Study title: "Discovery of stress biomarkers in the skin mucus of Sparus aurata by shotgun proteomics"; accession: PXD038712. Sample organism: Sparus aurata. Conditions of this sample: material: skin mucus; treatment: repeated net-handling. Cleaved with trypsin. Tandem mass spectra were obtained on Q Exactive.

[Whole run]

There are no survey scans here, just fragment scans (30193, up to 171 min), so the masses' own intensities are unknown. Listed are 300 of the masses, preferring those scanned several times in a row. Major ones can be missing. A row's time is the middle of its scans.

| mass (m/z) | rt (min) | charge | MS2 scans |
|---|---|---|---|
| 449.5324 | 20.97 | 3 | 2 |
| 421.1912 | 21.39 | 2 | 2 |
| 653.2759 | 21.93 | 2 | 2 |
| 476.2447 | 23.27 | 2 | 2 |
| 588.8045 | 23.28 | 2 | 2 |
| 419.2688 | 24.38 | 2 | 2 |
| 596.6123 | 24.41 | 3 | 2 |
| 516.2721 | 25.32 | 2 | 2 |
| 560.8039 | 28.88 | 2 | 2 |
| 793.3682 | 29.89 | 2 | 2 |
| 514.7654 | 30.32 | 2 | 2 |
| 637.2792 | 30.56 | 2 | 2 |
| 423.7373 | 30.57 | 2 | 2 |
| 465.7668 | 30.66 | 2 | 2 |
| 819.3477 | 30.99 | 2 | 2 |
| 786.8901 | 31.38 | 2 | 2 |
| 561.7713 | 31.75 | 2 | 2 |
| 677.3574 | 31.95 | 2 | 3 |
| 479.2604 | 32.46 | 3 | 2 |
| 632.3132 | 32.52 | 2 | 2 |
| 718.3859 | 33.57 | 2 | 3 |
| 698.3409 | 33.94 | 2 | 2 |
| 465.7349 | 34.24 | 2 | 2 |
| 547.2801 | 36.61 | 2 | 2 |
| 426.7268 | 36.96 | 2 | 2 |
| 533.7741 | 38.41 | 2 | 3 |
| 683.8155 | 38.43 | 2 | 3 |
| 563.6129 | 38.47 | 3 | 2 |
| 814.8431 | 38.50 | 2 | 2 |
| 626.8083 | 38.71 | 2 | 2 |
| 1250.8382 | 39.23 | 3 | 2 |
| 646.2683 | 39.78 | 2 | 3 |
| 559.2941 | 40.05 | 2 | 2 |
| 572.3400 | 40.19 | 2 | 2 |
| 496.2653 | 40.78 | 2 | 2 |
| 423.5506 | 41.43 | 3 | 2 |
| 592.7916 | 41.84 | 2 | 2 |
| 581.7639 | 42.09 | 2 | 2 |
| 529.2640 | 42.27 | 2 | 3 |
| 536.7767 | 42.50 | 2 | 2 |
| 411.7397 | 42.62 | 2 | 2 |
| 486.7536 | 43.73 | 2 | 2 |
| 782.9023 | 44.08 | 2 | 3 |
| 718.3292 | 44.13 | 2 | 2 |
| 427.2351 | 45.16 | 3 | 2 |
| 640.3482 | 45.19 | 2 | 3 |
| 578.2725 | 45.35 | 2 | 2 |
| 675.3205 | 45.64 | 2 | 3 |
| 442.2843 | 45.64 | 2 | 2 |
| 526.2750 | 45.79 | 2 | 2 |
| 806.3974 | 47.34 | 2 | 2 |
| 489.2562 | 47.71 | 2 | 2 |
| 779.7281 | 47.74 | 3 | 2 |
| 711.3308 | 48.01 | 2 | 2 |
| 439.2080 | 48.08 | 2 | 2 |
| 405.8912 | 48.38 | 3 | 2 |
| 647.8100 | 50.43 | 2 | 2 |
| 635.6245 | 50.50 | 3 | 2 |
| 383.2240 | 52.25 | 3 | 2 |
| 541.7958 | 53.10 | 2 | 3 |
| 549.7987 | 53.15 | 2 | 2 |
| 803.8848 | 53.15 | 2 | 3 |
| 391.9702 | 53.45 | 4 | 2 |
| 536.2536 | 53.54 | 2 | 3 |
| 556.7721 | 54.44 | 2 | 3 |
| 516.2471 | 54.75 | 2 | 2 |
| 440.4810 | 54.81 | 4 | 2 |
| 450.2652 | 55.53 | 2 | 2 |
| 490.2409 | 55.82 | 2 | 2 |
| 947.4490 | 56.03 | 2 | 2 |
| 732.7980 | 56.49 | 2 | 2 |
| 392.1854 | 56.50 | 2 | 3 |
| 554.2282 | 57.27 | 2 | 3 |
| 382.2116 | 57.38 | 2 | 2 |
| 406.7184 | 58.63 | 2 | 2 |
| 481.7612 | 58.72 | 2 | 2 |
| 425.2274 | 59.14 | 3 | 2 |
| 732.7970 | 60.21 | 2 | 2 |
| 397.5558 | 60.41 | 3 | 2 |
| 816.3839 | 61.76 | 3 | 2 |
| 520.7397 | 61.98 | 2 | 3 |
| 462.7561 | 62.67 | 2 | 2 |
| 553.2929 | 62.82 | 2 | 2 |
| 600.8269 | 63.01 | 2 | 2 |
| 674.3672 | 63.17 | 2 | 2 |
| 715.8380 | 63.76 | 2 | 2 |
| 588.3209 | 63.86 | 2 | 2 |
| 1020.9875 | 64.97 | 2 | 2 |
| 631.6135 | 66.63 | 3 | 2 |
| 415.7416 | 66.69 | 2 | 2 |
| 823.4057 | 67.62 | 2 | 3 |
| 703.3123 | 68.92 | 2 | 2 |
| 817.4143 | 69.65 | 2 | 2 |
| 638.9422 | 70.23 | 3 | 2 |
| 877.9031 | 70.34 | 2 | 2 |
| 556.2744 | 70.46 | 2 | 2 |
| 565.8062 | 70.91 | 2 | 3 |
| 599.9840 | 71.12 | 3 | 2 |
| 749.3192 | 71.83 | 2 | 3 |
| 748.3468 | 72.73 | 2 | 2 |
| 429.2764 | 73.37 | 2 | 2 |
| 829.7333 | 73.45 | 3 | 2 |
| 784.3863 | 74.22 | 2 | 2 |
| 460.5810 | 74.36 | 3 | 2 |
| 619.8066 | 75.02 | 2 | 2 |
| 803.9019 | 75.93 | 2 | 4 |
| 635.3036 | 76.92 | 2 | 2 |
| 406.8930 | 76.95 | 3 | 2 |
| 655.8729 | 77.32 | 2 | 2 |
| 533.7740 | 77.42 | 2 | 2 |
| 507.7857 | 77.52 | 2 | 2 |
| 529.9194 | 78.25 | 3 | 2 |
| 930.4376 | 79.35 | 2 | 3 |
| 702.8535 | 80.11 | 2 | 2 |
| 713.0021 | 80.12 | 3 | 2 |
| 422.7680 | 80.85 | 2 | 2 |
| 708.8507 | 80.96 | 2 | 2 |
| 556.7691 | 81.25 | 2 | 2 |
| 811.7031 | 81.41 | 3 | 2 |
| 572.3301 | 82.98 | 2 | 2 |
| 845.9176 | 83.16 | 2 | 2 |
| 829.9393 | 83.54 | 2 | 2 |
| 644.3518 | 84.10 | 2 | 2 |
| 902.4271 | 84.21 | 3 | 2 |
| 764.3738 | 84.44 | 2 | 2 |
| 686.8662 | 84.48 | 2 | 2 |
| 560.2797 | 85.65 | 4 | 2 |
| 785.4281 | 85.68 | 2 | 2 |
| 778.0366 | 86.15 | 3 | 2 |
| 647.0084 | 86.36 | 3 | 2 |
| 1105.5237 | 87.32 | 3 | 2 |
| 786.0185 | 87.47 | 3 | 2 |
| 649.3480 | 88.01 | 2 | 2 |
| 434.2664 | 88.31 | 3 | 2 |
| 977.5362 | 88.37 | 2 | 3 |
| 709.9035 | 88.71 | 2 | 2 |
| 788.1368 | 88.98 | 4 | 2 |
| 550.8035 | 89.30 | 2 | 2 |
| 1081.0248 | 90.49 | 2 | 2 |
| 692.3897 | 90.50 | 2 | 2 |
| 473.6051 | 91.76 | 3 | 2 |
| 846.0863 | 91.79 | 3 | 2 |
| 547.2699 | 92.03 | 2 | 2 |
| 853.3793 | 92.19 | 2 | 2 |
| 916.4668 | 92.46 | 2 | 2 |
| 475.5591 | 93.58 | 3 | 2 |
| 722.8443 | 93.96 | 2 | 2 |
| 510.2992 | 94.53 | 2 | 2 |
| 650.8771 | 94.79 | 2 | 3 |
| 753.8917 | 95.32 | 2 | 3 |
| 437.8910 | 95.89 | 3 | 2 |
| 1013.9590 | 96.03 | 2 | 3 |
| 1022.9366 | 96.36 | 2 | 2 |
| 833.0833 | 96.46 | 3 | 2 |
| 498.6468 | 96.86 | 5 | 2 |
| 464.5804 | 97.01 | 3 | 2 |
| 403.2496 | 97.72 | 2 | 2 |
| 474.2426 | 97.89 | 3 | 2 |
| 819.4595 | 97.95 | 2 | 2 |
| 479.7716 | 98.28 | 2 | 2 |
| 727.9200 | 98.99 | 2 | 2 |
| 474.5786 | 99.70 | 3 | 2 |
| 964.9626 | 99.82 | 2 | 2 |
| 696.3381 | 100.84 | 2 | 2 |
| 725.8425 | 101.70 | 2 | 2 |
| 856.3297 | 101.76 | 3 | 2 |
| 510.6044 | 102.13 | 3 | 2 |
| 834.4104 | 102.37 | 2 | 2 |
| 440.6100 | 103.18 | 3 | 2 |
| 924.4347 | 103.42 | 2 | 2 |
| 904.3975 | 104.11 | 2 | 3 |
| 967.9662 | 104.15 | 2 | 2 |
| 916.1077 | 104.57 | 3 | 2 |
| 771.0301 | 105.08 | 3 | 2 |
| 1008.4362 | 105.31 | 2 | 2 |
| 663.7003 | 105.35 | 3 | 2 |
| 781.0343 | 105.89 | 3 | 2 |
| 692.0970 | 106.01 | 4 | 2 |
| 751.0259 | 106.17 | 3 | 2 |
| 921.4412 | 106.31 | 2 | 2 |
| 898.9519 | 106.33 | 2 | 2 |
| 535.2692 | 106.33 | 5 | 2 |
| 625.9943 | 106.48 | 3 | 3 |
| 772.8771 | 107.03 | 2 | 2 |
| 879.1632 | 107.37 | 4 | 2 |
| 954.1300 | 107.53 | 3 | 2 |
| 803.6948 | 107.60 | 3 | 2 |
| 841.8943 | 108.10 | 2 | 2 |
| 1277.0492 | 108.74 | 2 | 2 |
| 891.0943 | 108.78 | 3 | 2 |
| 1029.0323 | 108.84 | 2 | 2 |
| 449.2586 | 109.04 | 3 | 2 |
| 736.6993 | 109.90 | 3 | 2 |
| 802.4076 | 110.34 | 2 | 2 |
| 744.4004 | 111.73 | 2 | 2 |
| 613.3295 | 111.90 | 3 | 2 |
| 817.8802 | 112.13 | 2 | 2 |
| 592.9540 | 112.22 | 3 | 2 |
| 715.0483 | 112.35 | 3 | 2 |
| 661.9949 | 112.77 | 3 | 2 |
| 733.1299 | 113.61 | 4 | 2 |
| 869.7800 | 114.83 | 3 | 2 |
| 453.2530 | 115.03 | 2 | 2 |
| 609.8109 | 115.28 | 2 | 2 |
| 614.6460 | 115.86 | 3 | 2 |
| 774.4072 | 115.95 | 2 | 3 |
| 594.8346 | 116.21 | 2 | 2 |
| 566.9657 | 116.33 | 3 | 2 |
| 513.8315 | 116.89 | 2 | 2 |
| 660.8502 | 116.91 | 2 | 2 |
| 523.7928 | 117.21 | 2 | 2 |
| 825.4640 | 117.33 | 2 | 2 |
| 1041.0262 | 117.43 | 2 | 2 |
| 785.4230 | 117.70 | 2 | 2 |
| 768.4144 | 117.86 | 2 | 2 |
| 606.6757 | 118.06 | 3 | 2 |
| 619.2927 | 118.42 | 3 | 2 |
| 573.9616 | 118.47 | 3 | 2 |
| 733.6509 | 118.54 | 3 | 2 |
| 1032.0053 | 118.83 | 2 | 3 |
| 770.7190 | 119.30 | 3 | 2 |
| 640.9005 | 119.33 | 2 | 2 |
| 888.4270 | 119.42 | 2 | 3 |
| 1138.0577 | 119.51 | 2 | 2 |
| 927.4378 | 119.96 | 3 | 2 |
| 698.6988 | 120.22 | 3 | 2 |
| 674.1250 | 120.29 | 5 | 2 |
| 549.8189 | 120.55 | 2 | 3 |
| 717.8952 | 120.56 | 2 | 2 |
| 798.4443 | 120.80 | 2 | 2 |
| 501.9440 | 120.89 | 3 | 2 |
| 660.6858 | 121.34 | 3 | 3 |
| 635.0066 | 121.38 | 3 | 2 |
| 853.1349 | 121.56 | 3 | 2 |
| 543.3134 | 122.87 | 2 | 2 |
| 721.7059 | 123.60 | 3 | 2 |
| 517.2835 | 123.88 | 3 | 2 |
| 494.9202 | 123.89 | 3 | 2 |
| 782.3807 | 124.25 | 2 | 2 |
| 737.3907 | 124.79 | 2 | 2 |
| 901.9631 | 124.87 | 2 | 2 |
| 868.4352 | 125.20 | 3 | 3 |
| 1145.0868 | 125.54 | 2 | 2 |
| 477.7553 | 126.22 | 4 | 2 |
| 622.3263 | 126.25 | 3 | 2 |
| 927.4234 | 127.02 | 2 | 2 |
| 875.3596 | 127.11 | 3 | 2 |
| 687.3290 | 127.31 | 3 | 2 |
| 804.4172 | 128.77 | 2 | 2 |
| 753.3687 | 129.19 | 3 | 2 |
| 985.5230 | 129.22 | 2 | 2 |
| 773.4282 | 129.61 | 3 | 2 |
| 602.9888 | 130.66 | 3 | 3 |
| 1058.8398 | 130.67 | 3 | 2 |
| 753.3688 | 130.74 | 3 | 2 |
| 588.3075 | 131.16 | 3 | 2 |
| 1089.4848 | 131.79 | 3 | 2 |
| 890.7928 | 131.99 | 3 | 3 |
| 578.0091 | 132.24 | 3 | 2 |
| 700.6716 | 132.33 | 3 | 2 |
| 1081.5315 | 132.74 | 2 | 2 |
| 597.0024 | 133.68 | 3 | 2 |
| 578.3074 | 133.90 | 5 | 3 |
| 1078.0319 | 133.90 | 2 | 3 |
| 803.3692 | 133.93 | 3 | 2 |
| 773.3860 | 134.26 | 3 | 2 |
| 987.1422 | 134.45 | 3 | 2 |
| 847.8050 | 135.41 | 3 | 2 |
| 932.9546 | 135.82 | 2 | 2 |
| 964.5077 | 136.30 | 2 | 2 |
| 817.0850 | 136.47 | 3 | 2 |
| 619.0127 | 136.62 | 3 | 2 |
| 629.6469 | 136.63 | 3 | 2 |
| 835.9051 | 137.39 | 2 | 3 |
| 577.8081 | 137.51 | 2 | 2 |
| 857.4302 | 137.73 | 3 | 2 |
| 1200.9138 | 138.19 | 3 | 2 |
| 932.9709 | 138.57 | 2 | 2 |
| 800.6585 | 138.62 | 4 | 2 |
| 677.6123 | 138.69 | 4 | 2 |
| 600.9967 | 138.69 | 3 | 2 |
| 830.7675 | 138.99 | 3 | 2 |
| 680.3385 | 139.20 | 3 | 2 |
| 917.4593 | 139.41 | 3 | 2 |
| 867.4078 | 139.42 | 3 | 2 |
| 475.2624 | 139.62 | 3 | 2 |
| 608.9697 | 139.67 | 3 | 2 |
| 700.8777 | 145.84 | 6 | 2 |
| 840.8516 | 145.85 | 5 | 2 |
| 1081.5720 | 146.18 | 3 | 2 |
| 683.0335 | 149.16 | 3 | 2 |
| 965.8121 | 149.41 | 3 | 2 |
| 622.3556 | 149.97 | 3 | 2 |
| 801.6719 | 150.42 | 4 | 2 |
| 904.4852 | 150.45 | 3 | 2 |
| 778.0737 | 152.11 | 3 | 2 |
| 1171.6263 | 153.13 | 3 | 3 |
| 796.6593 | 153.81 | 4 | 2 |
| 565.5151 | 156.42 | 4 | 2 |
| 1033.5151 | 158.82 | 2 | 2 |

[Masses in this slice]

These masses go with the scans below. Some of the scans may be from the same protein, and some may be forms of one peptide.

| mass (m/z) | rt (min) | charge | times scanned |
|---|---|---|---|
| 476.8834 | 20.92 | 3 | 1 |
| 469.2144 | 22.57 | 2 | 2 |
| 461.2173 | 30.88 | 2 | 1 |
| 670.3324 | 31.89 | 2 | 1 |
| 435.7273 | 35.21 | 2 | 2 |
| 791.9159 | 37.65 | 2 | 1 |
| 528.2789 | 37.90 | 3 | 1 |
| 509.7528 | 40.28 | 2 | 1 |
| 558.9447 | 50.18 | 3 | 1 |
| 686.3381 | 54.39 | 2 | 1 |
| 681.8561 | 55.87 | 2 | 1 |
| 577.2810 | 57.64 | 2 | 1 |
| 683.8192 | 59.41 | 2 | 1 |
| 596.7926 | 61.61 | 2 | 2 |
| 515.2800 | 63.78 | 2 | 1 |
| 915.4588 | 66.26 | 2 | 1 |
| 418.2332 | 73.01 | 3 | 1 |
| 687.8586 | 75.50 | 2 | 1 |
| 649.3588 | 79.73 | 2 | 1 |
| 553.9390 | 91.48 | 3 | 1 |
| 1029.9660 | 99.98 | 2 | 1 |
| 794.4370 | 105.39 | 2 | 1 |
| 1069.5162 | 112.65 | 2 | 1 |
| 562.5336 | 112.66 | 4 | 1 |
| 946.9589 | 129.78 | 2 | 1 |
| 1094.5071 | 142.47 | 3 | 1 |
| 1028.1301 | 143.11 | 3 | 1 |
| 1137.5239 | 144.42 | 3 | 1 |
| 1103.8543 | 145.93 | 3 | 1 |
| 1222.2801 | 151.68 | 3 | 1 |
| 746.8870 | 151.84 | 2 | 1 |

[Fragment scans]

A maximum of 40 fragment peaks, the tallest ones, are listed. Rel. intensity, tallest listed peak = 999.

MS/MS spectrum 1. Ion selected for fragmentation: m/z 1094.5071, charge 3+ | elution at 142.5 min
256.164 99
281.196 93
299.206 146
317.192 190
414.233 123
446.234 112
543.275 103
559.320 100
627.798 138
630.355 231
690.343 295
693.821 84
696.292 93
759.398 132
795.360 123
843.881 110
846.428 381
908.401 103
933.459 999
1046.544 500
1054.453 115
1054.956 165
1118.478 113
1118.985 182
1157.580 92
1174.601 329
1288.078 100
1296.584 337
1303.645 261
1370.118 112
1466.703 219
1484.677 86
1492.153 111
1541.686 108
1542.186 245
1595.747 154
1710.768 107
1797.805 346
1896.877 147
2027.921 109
Candidates: {"AKVDEFPLC[+57.0215]GHMVSDEYEQLSSEALEAAR": "99%"}
Labelled peaks: 317.192 = y3 | 446.234 = y4 | 559.320 = y5 | 630.355 = y6 | 759.398 = y7 | 846.428 = y8 | 933.459 = y9 | 1046.544 = y10 | 1174.601 = y11 | 1303.645 = y12 | 1466.703 = y13 | 1595.747 = y14 | 1710.768 = y15 | 1797.805 = y16 | 1896.877 = y17 | 2027.921 = y18 | 1296.584 = y23²⁺ | 1370.118 = y24²⁺ | 1492.153 = y26²⁺ | 1541.686 = y27²⁺ | 299.206 = b3 | 414.233 = b4 | 543.275 = b5 | 690.343 = b6 | 627.798 = b11²⁺ | 843.881 = b15²⁺ | 908.401 = b16²⁺ | 1054.453 = b18²⁺ | 1118.478 = b19²⁺ | 1157.580 = y11-NH3 | 1288.078 = y23-NH3²⁺ | 281.196 = b3-H2O | 696.292 = PLC[+57.0215]GHM internal | 1054.956 = b18²⁺ isotope | 1118.985 = b19²⁺ isotope | 1542.186 = y27²⁺ isotope

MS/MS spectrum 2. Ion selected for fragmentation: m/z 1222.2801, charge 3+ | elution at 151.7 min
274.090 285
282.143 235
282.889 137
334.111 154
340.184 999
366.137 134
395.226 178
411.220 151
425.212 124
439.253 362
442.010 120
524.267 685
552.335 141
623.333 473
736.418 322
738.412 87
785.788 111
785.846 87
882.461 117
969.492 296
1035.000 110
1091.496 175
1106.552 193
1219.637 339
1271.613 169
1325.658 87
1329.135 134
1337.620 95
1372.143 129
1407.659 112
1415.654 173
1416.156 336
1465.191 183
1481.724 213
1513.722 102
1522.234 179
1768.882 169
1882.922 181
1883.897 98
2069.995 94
Candidates: {"[+42.0106]-AAPLEVIVSSDSGSQLWNSTVFDLHSGSSLLSYR": "99%"}
Labelled peaks: 425.212 = y3 | 738.412 = y6 | 882.461 = y8 | 969.492 = y9 | 1106.552 = y10 | 1219.637 = y11 | 1481.724 = y13 | 1768.882 = y16 | 1882.922 = y17 | 1035.000 = y18²⁺ | 1372.143 = y25²⁺ | 1415.654 = y26²⁺ | 1465.191 = y27²⁺ | 282.143 = b3 | 395.226 = b4 | 524.267 = b5 | 623.333 = b6 | 736.418 = b7 | 340.184 = PLE internal | 411.220 = APLE internal | 439.253 = PLEV internal | 552.335 = PLEVI internal | 1416.156 = y26²⁺ isotope

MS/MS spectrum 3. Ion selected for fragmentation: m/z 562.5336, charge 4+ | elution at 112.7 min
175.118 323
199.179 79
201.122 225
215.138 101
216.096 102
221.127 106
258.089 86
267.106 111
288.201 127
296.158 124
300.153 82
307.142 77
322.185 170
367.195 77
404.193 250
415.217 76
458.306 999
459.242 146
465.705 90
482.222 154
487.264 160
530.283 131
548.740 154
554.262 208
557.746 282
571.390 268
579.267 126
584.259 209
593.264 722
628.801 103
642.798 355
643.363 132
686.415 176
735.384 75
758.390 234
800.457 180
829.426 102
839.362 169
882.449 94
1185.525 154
Candidates: {"HENYRETPSAVYNDIGLLR": "99%"}
Labelled peaks: 175.118 = y1 | 288.201 = y2 | 458.306 = y4 | 571.390 = y5 | 686.415 = y6 | 800.457 = y7 | 267.106 = b2 | 465.705 = b7²⁺ | 557.746 = b9²⁺ | 1185.525 = b10 | 593.264 = b10²⁺ | 642.798 = b11²⁺ | 548.740 = b9-H2O²⁺ | 584.259 = b10-H2O²⁺

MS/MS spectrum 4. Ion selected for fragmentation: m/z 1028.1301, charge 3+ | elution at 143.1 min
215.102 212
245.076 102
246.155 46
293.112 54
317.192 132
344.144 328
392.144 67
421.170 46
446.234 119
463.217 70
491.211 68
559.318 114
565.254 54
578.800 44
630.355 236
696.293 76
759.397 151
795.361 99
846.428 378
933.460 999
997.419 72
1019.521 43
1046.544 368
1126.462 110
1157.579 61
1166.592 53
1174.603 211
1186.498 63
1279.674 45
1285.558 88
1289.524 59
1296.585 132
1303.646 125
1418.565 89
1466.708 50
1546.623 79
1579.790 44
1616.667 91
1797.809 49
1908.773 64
Against scan 1, this peptide measures about 199.13 Da lighter. Recurring here: that scan's y8, y9, y10, y11, y12, y13, y16 and y23²⁺. Moved by the same mass: that scan's b4 to 215.102 (b2 here), b5 to 344.144 (b3 here), b6 to 491.211 (b4 here).
Candidates: {"VDEFPLC[+57.0215]GHMVSDEYEQLSSEALEAAR": "99%"}
Labelled peaks: 246.155 = y2 | 317.192 = y3 | 446.234 = y4 | 559.318 = y5 | 630.355 = y6 | 759.397 = y7 | 846.428 = y8 | 933.460 = y9 | 1046.544 = y10 | 1174.603 = y11 | 1303.646 = y12 | 1466.708 = y13 | 1797.809 = y16 | 1296.585 = y23²⁺ | 215.102 = b2 | 344.144 = b3 | 491.211 = b4 | 1186.498 = b10 | 1285.558 = b11 | 1616.667 = b14 | 1908.773 = b16 | 1157.579 = y11-NH3 | 578.800 = y11-H2O²⁺ | 463.217 = a4 | 245.076 = DE internal | 293.112 = EY internal | 392.144 = DEF internal | 421.170 = YEQ internal | 565.254 = PLC[+57.0215]GH internal | 696.293 = PLC[+57.0215]GHM internal

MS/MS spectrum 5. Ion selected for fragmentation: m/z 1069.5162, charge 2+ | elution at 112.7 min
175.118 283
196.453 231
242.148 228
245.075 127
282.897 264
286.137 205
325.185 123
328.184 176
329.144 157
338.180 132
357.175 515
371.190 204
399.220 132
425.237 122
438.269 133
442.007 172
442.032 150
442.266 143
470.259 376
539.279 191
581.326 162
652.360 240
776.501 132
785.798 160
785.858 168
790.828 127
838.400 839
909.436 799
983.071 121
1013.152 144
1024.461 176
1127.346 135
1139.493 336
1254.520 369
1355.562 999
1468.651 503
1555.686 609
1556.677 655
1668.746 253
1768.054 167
Candidates: {"IDVAALSLTDDDAPGSSATYR": "99%"}
Labelled peaks: 175.118 = y1 | 338.180 = y2 | 838.400 = y8 | 909.436 = y9 | 1024.461 = y10 | 1139.493 = y11 | 1254.520 = y12 | 1355.562 = y13 | 1468.651 = y14 | 1555.686 = y15 | 1668.746 = y16 | 328.184 = b3 | 399.220 = b4 | 470.259 = b5 | 652.360 = b7-H2O | 442.266 = a5 | 242.148 = VAA internal | 286.137 = DVA internal | 329.144 = PGSS internal | 357.175 = DVAA internal | 1556.677 = y15 isotope

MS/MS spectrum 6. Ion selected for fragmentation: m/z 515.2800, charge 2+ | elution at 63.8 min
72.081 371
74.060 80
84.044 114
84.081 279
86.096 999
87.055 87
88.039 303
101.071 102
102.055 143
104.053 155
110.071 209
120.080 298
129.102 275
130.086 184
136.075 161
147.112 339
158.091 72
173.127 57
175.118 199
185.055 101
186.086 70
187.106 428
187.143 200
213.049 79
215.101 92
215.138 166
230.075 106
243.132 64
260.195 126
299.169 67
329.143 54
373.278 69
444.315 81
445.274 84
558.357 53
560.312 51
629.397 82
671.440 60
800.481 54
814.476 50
Candidates: {"DNENLALIK": "99%"}
Labelled peaks: 147.112 = y1 | 260.195 = y2 | 373.278 = y3 | 444.315 = y4 | 671.440 = y6 | 800.481 = y7 | 230.075 = b2 | 129.102 = y1-H2O | 130.086 = y1-NH3 | 213.049 = b2-NH3 | 88.039 = a1 | 299.169 = NLA internal | 84.044 = E-H2O immonium | 84.081 = K-NH3 immonium | 86.096 = L/I immonium | 87.055 = N immonium | 102.055 = E immonium

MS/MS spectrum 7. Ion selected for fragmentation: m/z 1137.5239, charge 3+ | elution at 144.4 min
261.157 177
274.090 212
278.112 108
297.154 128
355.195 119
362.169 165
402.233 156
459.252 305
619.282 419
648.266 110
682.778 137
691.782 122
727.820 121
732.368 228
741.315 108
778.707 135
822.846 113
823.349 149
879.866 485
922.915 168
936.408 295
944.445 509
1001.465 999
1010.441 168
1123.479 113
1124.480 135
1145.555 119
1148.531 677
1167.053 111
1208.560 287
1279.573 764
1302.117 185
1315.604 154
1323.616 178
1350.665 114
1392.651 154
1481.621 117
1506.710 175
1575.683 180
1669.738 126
Candidates: {"LFPSGLNQEEMHGDSVYNIMFGPDIC[+57.0215]GPGTK": "90%"}
Labelled peaks: 402.233 = y4 | 459.252 = y5 | 619.282 = y6 | 732.368 = y7 | 944.445 = y9 | 1001.465 = y10 | 1148.531 = y11 | 1279.573 = y12 | 1392.651 = y13 | 1506.710 = y14 | 1575.683 = y29²⁺ | 261.157 = b2 | 1123.479 = b20-NH3²⁺ | 278.112 = YN internal | 355.195 = PSGL internal

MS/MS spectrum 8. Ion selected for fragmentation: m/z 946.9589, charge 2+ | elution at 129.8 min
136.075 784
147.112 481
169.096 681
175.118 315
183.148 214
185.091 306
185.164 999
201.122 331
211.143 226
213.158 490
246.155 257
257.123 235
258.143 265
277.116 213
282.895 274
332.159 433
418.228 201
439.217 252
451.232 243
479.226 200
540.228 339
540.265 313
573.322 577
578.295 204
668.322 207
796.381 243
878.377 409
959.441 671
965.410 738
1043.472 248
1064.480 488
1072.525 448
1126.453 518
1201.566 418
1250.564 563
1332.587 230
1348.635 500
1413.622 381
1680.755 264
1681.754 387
Candidates: {"LVGSGMFEIYQQTYEK": "99%"}
Labelled peaks: 147.112 = y1 | 439.217 = y3 | 540.265 = y4 | 668.322 = y5 | 796.381 = y6 | 959.441 = y7 | 1072.525 = y8 | 1201.566 = y9 | 1348.635 = y10 | 1680.755 = y14 | 213.158 = b2 | 258.143 = y2-H2O | 185.164 = a2 | 257.123 = QQ internal | 277.116 = FE internal | 136.075 = Y immonium | 1681.754 = y14 isotope

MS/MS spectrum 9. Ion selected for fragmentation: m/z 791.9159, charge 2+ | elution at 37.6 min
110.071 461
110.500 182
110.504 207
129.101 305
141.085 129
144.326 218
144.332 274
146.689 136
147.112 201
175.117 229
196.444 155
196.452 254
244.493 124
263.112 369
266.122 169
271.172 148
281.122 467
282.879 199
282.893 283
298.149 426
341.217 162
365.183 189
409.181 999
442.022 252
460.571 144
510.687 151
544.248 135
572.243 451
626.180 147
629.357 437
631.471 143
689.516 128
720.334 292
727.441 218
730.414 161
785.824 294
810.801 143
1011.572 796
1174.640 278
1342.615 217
Candidates: {"[+42.0106]-THQYPALTPEQKK": "99%"}
Labelled peaks: 147.112 = y1 | 629.357 = y5 | 730.414 = y6 | 1011.572 = y9 | 1174.640 = y10 | 281.122 = b2 | 409.181 = b3 | 572.243 = b4 | 129.101 = y1-H2O | 263.112 = b2-H2O | 544.248 = a4 | 266.122 = HQ internal | 110.071 = H immonium

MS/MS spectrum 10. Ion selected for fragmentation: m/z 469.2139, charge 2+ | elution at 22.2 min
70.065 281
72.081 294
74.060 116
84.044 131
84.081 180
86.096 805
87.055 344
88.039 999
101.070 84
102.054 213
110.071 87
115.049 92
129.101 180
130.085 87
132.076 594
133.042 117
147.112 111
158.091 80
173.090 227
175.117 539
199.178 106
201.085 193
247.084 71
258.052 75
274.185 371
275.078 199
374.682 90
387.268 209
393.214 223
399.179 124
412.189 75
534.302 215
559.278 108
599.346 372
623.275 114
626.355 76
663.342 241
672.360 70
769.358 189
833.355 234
Candidates: {"NC[+57.0215]EM[+15.9949]IVR": "99%"}
Labelled peaks: 175.117 = y1 | 274.185 = y2 | 387.268 = y3 | 534.302 = y4 | 663.342 = y5 | 412.189 = y6²⁺ | 275.078 = b2 | 158.091 = y1-NH3 | 599.346 = y5-CH4SO | 258.052 = b2-NH3 | 87.055 = a1 | 247.084 = a2 | 72.081 = V immonium | 84.044 = E-H2O immonium | 86.096 = L/I immonium | 102.054 = E immonium | 133.042 = C(cam) immonium

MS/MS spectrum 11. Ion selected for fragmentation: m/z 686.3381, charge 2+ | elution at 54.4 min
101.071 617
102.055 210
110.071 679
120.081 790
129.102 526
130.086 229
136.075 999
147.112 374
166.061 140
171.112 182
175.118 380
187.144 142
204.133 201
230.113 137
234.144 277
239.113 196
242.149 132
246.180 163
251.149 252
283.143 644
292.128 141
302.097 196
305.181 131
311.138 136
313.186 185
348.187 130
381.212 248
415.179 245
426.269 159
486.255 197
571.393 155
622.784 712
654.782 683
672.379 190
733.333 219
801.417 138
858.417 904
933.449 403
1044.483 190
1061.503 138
Candidates: {"LGEDVPEEQLDK": "90%"}
Labelled peaks: 147.112 = y1 | 858.417 = y7 | 171.112 = b2 | 415.179 = b4 | 129.102 = y1-H2O | 130.086 = y1-NH3 | 486.255 = y4-NH3 | 101.071 = Q immonium | 102.055 = E immonium

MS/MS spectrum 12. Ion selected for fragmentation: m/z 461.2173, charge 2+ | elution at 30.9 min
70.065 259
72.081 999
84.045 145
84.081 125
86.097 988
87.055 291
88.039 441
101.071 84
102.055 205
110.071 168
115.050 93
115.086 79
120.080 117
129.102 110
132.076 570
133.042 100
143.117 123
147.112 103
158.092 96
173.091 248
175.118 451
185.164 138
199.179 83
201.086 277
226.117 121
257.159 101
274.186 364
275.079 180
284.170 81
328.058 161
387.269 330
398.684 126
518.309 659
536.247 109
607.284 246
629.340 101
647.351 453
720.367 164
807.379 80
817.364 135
Relative to scan 10, this peptide measures about 15.99 Da lighter. Recurring here: scan 10's b2, y1, y2 and y3. Shifted by that mass: scan 10's y4 to 518.309, y5 to 647.351.
Candidates: {"NC[+57.0215]EMIVR": "99%"}
Labelled peaks: 175.118 = y1 | 274.186 = y2 | 387.269 = y3 | 518.309 = y4 | 647.351 = y5 | 807.379 = y6 | 275.079 = b2 | 158.092 = y1-NH3 | 257.159 = y2-NH3 | 629.340 = y5-H2O | 87.055 = a1 | 72.081 = V immonium | 84.045 = E-H2O immonium | 86.097 = L/I immonium | 102.055 = E immonium | 133.042 = C(cam) immonium

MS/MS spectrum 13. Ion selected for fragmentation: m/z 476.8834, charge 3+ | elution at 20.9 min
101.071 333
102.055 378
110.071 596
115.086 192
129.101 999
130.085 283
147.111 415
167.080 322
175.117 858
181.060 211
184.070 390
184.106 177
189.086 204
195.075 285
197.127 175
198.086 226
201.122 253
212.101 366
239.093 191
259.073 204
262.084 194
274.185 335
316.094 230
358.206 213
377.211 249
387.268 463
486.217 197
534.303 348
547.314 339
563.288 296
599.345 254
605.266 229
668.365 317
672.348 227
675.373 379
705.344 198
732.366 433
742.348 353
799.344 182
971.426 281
Candidates: {"PNM[+15.9949]VTAGHSC[+57.0215]PNK": "99%"}
Labelled peaks: 147.111 = y1 | 358.206 = y3 | 605.266 = y5 | 799.344 = y7 | 971.426 = y9 | 486.217 = y9²⁺ | 212.101 = b2 | 129.101 = y1-H2O | 130.085 = y1-NH3 | 195.075 = b2-NH3 | 184.106 = a2 | 110.071 = H immonium

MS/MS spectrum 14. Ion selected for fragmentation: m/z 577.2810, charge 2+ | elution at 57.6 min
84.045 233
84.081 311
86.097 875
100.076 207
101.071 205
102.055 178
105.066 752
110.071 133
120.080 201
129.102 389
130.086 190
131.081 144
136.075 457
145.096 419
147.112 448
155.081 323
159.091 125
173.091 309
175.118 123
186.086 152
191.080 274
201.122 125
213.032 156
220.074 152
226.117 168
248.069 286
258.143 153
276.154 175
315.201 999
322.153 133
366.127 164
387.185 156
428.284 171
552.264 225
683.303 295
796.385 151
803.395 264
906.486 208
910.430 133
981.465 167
Candidates: {"ATANIMFEEK": "99%"}
Labelled peaks: 147.112 = y1 | 276.154 = y2 | 552.264 = y4 | 683.303 = y5 | 796.385 = y6 | 910.430 = y7 | 981.465 = y8 | 173.091 = b2 | 129.102 = y1-H2O | 130.086 = y1-NH3 | 258.143 = y2-H2O | 387.185 = y3-H2O | 155.081 = b2-H2O | 226.117 = b3-H2O | 145.096 = a2 | 186.086 = AN internal | 84.045 = E-H2O immonium | 84.081 = K-NH3 immonium | 86.097 = L/I immonium | 102.055 = E immonium | 120.080 = F immonium

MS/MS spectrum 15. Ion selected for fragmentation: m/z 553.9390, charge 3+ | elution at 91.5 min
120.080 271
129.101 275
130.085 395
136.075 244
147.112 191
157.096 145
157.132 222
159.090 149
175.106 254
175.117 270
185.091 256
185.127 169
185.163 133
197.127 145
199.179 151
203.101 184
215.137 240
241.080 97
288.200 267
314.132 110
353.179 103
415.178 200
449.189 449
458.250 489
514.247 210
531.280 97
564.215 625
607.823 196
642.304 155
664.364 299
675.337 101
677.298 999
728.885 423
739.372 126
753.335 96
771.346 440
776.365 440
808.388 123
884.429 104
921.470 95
Candidates: {"SPTEVQELVLDNC[+57.0215]R": "99%"}
Labelled peaks: 175.117 = y1 | 449.189 = y3 | 564.215 = y4 | 677.298 = y5 | 776.365 = y6 | 185.091 = b2 | 415.178 = b4 | 514.247 = b5 | 642.304 = b6 | 771.346 = b7 | 884.429 = b8 | 753.335 = b7-H2O | 157.096 = a2

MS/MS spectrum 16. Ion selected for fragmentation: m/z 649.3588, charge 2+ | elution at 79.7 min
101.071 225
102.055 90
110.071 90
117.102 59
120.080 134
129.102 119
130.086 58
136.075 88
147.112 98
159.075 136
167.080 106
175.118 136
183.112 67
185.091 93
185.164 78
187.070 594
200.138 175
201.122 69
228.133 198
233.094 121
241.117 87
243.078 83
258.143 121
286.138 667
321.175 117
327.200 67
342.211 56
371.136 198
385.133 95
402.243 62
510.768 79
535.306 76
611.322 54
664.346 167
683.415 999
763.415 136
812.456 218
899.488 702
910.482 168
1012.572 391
Candidates: {"DAVLSEPAIQVR": "99%"}
Labelled peaks: 175.118 = y1 | 402.243 = y3 | 683.415 = y6 | 342.211 = y6²⁺ | 812.456 = y7 | 899.488 = y8 | 1012.572 = y9 | 187.070 = b2 | 286.138 = b3 | 159.075 = a2 | 258.143 = a3 | 183.112 = LS-H2O internal | 200.138 = QV-CO internal | 201.122 = LS internal | 228.133 = QV internal | 101.071 = Q immonium | 102.055 = E immonium
Likely interfering peptide: EMQFVETISSK (2+), giving 147.112 = y1 | 321.175 = y3 | 535.306 = y5 | 664.346 = y6 | 763.415 = y7 | 910.482 = y8

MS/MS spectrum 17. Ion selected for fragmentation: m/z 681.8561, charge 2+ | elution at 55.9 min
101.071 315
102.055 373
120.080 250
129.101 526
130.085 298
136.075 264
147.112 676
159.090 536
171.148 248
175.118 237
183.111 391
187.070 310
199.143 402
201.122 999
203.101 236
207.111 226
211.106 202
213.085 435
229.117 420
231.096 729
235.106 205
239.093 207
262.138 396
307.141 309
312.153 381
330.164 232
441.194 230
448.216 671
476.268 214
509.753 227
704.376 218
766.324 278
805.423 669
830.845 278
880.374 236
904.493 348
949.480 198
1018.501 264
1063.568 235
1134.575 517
Candidates: {"EVTEVTEVTEVK": "99%"}
Labelled peaks: 147.112 = y1 | 476.268 = y4 | 704.376 = y6 | 805.423 = y7 | 904.493 = y8 | 1134.575 = y10 | 229.117 = b2 | 330.164 = b3 | 129.101 = y1-H2O | 130.085 = y1-NH3 | 211.106 = b2-H2O | 312.153 = b3-H2O | 441.194 = b4-H2O | 102.055 = a1 | 201.122 = a2 | 203.101 = TE-CO internal | 213.085 = TE-H2O internal | 231.096 = TE internal

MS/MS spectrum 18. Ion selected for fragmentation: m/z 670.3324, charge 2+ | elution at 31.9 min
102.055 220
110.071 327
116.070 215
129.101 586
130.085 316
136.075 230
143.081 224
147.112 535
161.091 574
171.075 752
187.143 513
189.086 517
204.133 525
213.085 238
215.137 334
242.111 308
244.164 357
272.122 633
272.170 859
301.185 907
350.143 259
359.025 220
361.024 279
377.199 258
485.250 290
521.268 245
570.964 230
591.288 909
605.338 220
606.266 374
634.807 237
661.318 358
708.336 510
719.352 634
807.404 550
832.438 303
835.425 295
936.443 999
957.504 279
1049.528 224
Candidates: {"ASPDHIISEGEGK": "90%"}
Labelled peaks: 147.112 = y1 | 204.133 = y2 | 606.266 = y6 | 719.352 = y7 | 832.438 = y8 | 485.250 = y9²⁺ | 591.288 = y11²⁺ | 634.807 = y12²⁺ | 129.101 = y1-H2O | 130.085 = y1-NH3 | 661.318 = prec-H2O²⁺ | 350.143 = PDH internal | 102.055 = E immonium | 110.071 = H immonium
Likely interfering peptide: TSTIEVTTETEK (2+), giving 189.086 = b2 | 377.199 = y3 | 708.336 = y6 | 807.404 = y7 | 936.443 = y8 | 1049.528 = y9

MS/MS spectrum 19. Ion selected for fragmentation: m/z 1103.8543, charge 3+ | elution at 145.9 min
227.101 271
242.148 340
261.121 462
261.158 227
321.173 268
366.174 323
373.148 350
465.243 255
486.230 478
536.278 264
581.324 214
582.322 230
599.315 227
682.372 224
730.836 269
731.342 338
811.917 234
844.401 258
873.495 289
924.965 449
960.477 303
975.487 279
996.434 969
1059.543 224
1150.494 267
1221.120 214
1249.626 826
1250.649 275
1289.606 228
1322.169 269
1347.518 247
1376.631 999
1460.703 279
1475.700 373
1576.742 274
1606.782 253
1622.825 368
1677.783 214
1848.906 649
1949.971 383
Candidates: {"KFGNSEFDAPGPNVATTTVSDDVFMTFISSK": "90%"}
Labelled peaks: 321.173 = y3 | 581.324 = y5 | 682.372 = y6 | 960.477 = y8 | 1059.543 = y9 | 1289.606 = y11 | 1376.631 = y12 | 1475.700 = y13 | 1576.742 = y14 | 1677.783 = y15 | 996.434 = b9 | 1150.494 = b11 | 730.836 = b14²⁺ | 366.174 = PGPN internal | 465.243 = PGPNV internal | 536.278 = PGPNVA internal | 731.342 = b14²⁺ isotope

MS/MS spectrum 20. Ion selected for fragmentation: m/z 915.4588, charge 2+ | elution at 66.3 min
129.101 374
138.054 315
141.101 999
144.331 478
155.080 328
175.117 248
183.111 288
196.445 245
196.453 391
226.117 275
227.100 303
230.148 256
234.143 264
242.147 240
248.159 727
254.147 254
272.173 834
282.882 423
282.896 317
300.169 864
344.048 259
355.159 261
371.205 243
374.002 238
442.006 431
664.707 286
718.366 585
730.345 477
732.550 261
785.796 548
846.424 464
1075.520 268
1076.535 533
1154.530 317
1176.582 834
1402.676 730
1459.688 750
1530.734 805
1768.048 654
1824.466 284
Candidates: {"LWAGPETTQQGGNIETK": "99%"}
Labelled peaks: 248.159 = y2 | 718.366 = y7 | 846.424 = y8 | 1075.520 = y10 | 1176.582 = y11 | 1402.676 = y13 | 1459.688 = y14 | 730.345 = y14²⁺ | 1530.734 = y15 | 300.169 = b2 | 371.205 = b3 | 129.101 = y1-H2O | 230.148 = y2-H2O | 272.173 = a2 | 155.080 = GP internal | 226.117 = AGP internal | 227.100 = PE internal | 355.159 = AGPE internal

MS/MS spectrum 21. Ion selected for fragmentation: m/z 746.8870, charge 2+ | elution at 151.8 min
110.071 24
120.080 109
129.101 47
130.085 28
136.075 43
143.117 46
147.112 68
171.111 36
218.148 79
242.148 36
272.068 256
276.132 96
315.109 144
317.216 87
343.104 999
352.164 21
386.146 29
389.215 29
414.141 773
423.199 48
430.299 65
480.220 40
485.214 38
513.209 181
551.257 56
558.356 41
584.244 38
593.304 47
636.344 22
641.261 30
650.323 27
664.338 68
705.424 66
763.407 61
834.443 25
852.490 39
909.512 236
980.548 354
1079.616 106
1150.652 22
Candidates: {"C[+39.9949]GAAAVAGFFQIVAK": "70%"}
Labelled peaks: 147.112 = y1 | 218.148 = y2 | 317.216 = y3 | 430.299 = y4 | 558.356 = y5 | 705.424 = y6 | 852.490 = y7 | 909.512 = y8 | 980.548 = y9 | 1079.616 = y10 | 1150.652 = y11 | 272.068 = b3 | 343.104 = b4 | 414.141 = b5 | 513.209 = b6 | 584.244 = b7 | 641.261 = b8 | 129.101 = y1-H2O | 130.085 = y1-NH3 | 315.109 = a4 | 386.146 = a5 | 485.214 = a6 | 143.117 = AV-CO internal | 171.111 = AV internal | 242.148 = QI internal | 276.132 = FQ internal | 352.164 = GFF internal | 389.215 = FQI internal | 423.199 = FFQ internal | 480.220 = GFFQ internal | 120.080 = F immonium

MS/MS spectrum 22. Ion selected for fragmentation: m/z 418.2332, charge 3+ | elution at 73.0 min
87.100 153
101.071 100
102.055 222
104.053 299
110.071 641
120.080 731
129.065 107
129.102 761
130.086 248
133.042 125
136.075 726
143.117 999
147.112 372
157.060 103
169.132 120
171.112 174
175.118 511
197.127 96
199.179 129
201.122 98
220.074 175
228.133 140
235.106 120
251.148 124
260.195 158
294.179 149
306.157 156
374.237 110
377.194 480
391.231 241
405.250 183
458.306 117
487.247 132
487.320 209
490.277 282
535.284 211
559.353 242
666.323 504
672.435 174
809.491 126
Candidates: {"C[+57.0215]SPVHLTAVIR": "99%"}
Labelled peaks: 175.118 = y1 | 458.306 = y4 | 559.353 = y5 | 672.435 = y6 | 809.491 = y7 | 405.250 = y7²⁺ | 133.042 = a1 | 220.074 = a2 | 110.071 = H immonium

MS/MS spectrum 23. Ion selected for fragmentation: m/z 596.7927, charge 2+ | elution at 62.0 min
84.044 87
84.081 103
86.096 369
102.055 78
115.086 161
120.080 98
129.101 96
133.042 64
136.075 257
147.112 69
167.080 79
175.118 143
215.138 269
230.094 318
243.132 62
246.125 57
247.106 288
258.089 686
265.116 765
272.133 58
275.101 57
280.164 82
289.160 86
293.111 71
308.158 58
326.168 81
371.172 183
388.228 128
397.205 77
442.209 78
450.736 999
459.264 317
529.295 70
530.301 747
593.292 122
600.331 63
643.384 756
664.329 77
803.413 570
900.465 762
Candidates: {"EYPC[+57.0215]LAAVNR": "99%"}
Labelled peaks: 175.118 = y1 | 289.160 = y2 | 388.228 = y3 | 459.264 = y4 | 530.301 = y5 | 643.384 = y6 | 803.413 = y7 | 900.465 = y8 | 450.736 = y8²⁺ | 293.111 = b2 | 272.133 = y2-NH3 | 275.101 = b2-H2O | 102.055 = a1 | 265.116 = a2 | 230.094 = PC[+57.0215]-CO internal | 258.089 = PC[+57.0215] internal | 371.172 = PC[+57.0215]L internal | 442.209 = PC[+57.0215]LA internal | 84.044 = E-H2O immonium | 86.096 = L/I immonium | 133.042 = C(cam) immonium | 136.075 = Y immonium

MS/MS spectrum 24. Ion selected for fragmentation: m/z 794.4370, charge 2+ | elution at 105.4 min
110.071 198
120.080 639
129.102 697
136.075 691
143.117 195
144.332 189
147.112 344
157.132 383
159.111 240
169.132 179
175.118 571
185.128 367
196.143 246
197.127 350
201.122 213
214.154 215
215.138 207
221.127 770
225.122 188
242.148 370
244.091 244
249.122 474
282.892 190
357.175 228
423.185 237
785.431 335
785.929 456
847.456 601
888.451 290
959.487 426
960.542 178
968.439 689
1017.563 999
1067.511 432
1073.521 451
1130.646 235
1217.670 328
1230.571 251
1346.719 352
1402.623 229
Candidates: {"QLESLGISLQSSGIR": "98%"}
Labelled peaks: 175.118 = y1 | 847.456 = y8 | 960.542 = y9 | 1017.563 = y10 | 1130.646 = y11 | 1217.670 = y12 | 1346.719 = y13 | 242.148 = b2 | 225.122 = b2-NH3 | 214.154 = a2 | 785.431 = prec-H2O²⁺ | 785.929 = prec-H2O²⁺ isotope

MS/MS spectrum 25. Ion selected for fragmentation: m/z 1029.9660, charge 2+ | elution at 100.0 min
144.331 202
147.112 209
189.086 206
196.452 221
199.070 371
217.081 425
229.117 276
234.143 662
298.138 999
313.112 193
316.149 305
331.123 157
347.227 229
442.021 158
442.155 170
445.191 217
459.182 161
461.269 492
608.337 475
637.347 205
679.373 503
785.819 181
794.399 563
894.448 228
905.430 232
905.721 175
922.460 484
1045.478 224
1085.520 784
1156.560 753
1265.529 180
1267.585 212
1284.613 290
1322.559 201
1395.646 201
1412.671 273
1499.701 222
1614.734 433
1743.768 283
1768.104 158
Candidates: no reliable match

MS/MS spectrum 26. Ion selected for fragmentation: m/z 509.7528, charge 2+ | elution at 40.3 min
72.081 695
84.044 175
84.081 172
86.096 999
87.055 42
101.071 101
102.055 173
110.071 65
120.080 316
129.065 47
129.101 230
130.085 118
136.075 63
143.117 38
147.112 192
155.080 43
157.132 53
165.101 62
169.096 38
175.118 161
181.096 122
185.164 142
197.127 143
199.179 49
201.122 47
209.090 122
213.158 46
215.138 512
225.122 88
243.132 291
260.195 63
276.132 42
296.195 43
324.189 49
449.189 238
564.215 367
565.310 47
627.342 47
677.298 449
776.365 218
Compared with scan 15, this peptide measures about 641.30 Da lighter. The peaks in common include scan 15's y1, y3, y4, y5 and y6. Moved by the same mass: scan 15's b8 to 243.132 (b2 here).
Candidates: {"ELVLDNC[+57.0215]R": "99%"}
Labelled peaks: 175.118 = y1 | 449.189 = y3 | 564.215 = y4 | 677.298 = y5 | 776.365 = y6 | 243.132 = b2 | 225.122 = b2-H2O | 324.189 = b3-H2O | 102.055 = a1 | 215.138 = a2 | 185.164 = LV-CO internal | 213.158 = LV internal | 72.081 = V immonium | 84.044 = E-H2O immonium | 86.096 = L/I immonium | 87.055 = N immonium

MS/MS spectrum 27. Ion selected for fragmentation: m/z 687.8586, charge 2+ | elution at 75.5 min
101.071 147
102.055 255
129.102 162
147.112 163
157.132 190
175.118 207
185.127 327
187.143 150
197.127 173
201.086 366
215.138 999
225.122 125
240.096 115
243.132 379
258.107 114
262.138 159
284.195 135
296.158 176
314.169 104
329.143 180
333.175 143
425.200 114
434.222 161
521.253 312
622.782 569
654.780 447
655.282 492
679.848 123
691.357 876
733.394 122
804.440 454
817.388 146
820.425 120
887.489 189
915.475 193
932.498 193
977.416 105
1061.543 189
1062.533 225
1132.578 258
Candidates: {"ELAEQLGLSTADK": "99%"}
Labelled peaks: 147.112 = y1 | 262.138 = y2 | 333.175 = y3 | 434.222 = y4 | 521.253 = y5 | 691.357 = y7 | 804.440 = y8 | 932.498 = y9 | 1061.543 = y10 | 1132.578 = y11 | 243.132 = b2 | 314.169 = b3 | 129.102 = y1-H2O | 915.475 = y9-NH3 | 225.122 = b2-H2O | 296.158 = b3-H2O | 425.200 = b4-H2O | 102.055 = a1 | 215.138 = a2 | 157.132 = LA-CO internal | 185.127 = LA internal | 201.086 = AE internal | 240.096 = EQ-H2O internal | 258.107 = EQ internal | 284.195 = LGL internal | 329.143 = AEQ internal | 101.071 = Q immonium

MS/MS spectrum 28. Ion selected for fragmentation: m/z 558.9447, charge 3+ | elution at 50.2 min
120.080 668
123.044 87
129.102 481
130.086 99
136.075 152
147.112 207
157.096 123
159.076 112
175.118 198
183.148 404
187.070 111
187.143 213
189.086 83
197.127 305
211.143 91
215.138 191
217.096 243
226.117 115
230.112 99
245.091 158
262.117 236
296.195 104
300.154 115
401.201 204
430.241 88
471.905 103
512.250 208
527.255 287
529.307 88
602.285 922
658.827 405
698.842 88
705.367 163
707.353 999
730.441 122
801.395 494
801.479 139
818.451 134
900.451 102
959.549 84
Candidates: {"FNPIGVENTEENRR": "90%"}
Labelled peaks: 175.118 = y1 | 602.285 = y10²⁺ | 658.827 = y11²⁺ | 707.353 = y12²⁺ | 471.905 = y12³⁺ | 262.117 = b2 | 698.842 = y12-NH3²⁺ | 245.091 = b2-NH3 | 512.250 = b5-NH3 | 129.102 = GV-CO internal | 157.096 = GV internal | 183.148 = PI-CO internal | 211.143 = PI internal | 120.080 = F immonium

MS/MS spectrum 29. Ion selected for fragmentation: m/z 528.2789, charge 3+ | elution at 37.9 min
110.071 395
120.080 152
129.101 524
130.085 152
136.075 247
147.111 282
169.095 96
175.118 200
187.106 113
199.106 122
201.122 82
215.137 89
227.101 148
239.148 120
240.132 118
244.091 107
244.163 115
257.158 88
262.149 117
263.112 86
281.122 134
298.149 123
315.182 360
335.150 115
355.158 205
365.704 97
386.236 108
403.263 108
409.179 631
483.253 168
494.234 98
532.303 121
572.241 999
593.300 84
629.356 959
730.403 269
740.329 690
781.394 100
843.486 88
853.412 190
The same neutral mass as scan 9, in a different charge state and at about the same time. Recurring here: that scan's b2, b3, b4, y1, y5 and y6.
Candidates: {"[+42.0106]-THQYPALTPEQKK": "99%"}
Labelled peaks: 147.111 = y1 | 403.263 = y3 | 532.303 = y4 | 629.356 = y5 | 315.182 = y5²⁺ | 730.403 = y6 | 365.704 = y6²⁺ | 843.486 = y7 | 281.122 = b2 | 409.179 = b3 | 572.241 = b4 | 335.150 = b5²⁺ | 740.329 = b6 | 853.412 = b7 | 129.101 = y1-H2O | 130.085 = y1-NH3 | 386.236 = y3-NH3 | 263.112 = b2-H2O | 169.095 = PA internal | 199.106 = TP internal | 215.137 = LT internal | 227.101 = PE internal | 257.158 = QK internal | 355.158 = PEQ internal | 483.253 = PEQK internal | 110.071 = H immonium | 136.075 = Y immonium

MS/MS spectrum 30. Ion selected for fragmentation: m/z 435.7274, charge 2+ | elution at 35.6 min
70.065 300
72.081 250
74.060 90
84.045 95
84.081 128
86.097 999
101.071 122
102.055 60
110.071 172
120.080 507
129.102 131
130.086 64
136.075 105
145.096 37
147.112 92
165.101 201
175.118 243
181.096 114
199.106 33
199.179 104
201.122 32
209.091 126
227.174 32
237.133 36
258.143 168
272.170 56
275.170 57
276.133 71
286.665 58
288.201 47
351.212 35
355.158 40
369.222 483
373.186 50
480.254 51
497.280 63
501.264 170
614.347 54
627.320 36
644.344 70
Candidates: {"EPFQPPR": "99%"}
Labelled peaks: 175.118 = y1 | 272.170 = y2 | 369.222 = y3 | 497.280 = y4 | 644.344 = y5 | 351.212 = y3-H2O | 480.254 = y4-NH3 | 627.320 = y5-NH3 | 209.091 = b2-H2O | 102.055 = a1 | 199.106 = a2 | 373.186 = PFQ internal | 70.065 = P immonium | 84.045 = E-H2O immonium | 101.071 = Q immonium | 120.080 = F immonium

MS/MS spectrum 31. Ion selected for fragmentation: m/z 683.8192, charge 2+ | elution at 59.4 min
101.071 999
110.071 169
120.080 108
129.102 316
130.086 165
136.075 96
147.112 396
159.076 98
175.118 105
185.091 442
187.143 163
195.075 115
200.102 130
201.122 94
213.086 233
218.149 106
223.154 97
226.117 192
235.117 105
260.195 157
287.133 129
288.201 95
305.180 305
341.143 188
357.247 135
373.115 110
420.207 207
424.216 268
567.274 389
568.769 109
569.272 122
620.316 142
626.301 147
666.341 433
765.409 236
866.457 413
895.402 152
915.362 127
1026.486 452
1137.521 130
Candidates: {"DPQC[+57.0215]TVVFDSAK": "99%"}
Labelled peaks: 147.112 = y1 | 218.149 = y2 | 305.180 = y3 | 420.207 = y4 | 567.274 = y5 | 666.341 = y6 | 765.409 = y7 | 866.457 = y8 | 1026.486 = y9 | 626.301 = y11²⁺ | 213.086 = b2 | 341.143 = b3 | 129.102 = y1-H2O | 130.086 = y1-NH3 | 201.122 = y2-NH3 | 1137.521 = y10-NH3 | 568.769 = y10-H2O²⁺ | 195.075 = b2-H2O | 185.091 = a2 | 159.076 = SA internal | 226.117 = PQ internal | 101.071 = Q immonium | 120.080 = F immonium | 569.272 = y10-H2O²⁺ isotope

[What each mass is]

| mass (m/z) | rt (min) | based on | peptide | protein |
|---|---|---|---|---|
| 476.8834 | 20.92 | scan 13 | PNM[+15.9949]VTAGHSC[+57.0215]PNK | ALDOC |
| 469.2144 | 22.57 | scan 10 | NC[+57.0215]EM[+15.9949]IVR | Complement C1q-like protein 4 (A0A671VX03) |
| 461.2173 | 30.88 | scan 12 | NC[+57.0215]EMIVR | Complement C1q-like protein 4 (A0A671VX03) |
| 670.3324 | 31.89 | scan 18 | ASPDHIISEGEGK | TST |
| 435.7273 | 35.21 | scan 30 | EPFQPPR | trypsin (A0A671WY39) |
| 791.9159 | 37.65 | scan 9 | [+42.0106]-THQYPALTPEQKK | ALDOC |
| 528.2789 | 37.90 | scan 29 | [+42.0106]-THQYPALTPEQKK | ALDOC |
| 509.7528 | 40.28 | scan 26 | ELVLDNC[+57.0215]R | Acidic leucine-rich nuclear phosphoprotein 32 family member (A0A671UQS4) |
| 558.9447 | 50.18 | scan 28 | FNPIGVENTEENRR | ALDOC |
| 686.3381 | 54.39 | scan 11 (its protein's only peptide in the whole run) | LGEDVPEEQLDK | long-chain-fatty-acid--CoA ligase (A0A671UFA4) (rests on one peptide) |
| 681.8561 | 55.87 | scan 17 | EVTEVTEVTEVK | ubr7 |
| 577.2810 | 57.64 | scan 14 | ATANIMFEEK | REEP5 |
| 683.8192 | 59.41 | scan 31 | DPQC[+57.0215]TVVFDSAK | KIF13B |
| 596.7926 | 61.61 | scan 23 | EYPC[+57.0215]LAAVNR | Zgc:152830 (A0A671U9K6) |
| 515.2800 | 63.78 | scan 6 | DNENLALIK | MIX23 |
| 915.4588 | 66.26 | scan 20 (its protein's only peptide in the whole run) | LWAGPETTQQGGNIETK | ZNF462 (rests on one peptide) |
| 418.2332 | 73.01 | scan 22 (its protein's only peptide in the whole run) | C[+57.0215]SPVHLTAVIR | MINPP1 (rests on one peptide) |
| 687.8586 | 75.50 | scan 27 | ELAEQLGLSTADK | EIF3G |
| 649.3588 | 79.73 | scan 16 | DAVLSEPAIQVR | KIF13B |
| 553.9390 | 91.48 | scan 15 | SPTEVQELVLDNC[+57.0215]R | Acidic leucine-rich nuclear phosphoprotein 32 family member (A0A671UQS4) |
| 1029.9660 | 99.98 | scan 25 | unknown | - |
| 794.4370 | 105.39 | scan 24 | QLESLGISLQSSGIR | KIF13B |
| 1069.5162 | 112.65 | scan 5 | IDVAALSLTDDDAPGSSATYR | METTL2B |
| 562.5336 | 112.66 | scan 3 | HENYRETPSAVYNDIGLLR | trypsin (A0A671WY39) |
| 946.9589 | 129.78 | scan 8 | LVGSGMFEIYQQTYEK | cd2bp2 |
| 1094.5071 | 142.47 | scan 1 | AKVDEFPLC[+57.0215]GHMVSDEYEQLSSEALEAAR | RPL10L |
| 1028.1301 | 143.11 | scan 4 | VDEFPLC[+57.0215]GHMVSDEYEQLSSEALEAAR | RPL10L |
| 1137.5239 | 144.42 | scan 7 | LFPSGLNQEEMHGDSVYNIMFGPDIC[+57.0215]GPGTK | CALR |
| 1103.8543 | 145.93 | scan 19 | KFGNSEFDAPGPNVATTTVSDDVFMTFISSK | EIF3G |
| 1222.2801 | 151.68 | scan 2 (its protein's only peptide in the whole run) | [+42.0106]-AAPLEVIVSSDSGSQLWNSTVFDLHSGSSLLSYR | WDR18 (rests on one peptide) |
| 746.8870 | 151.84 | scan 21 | C[+39.9949]GAAAVAGFFQIVAK (uncertain) | Zgc:152830 (A0A671U9K6), if the peptide is right |

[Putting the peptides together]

- Scans 1 and 4: 2 peptides of Ribosomal protein L10 (RPL10L, A0A671XXB7). These scans cover residues 41-69 of its 215 residues.
- Scans 3 and 30: 2 peptides of trypsin (LOC115596837, A0A671WY39). These scans cover residues 153-159 and 465-483 of its 628 residues.
- Scans 9, 13, 28 and 29: 3 peptides of Fructose-bisphosphate aldolase (ALDOC, A0A671WRF5). These scans cover residues 63-75, 105-118 and 292-304 of its 424 residues.
- Scans 15 and 26: 2 peptides of Acidic leucine-rich nuclear phosphoprotein 32 family member (LOC115590221, A0A671UQS4). These scans cover residues 15-28 of its 254 residues.
- Scans 16, 24 and 31: 3 peptides of Kinesin family member 13B (KIF13B, A0A671XLT9). These scans cover residues 433-447, 744-755 and 931-942 of its 2050 residues.
- Scans 19 and 27: 2 peptides of Eukaryotic translation initiation factor 3 subunit G (EIF3G, A0A671WZM3). These scans cover residues 59-89 and 137-149 of its 280 residues.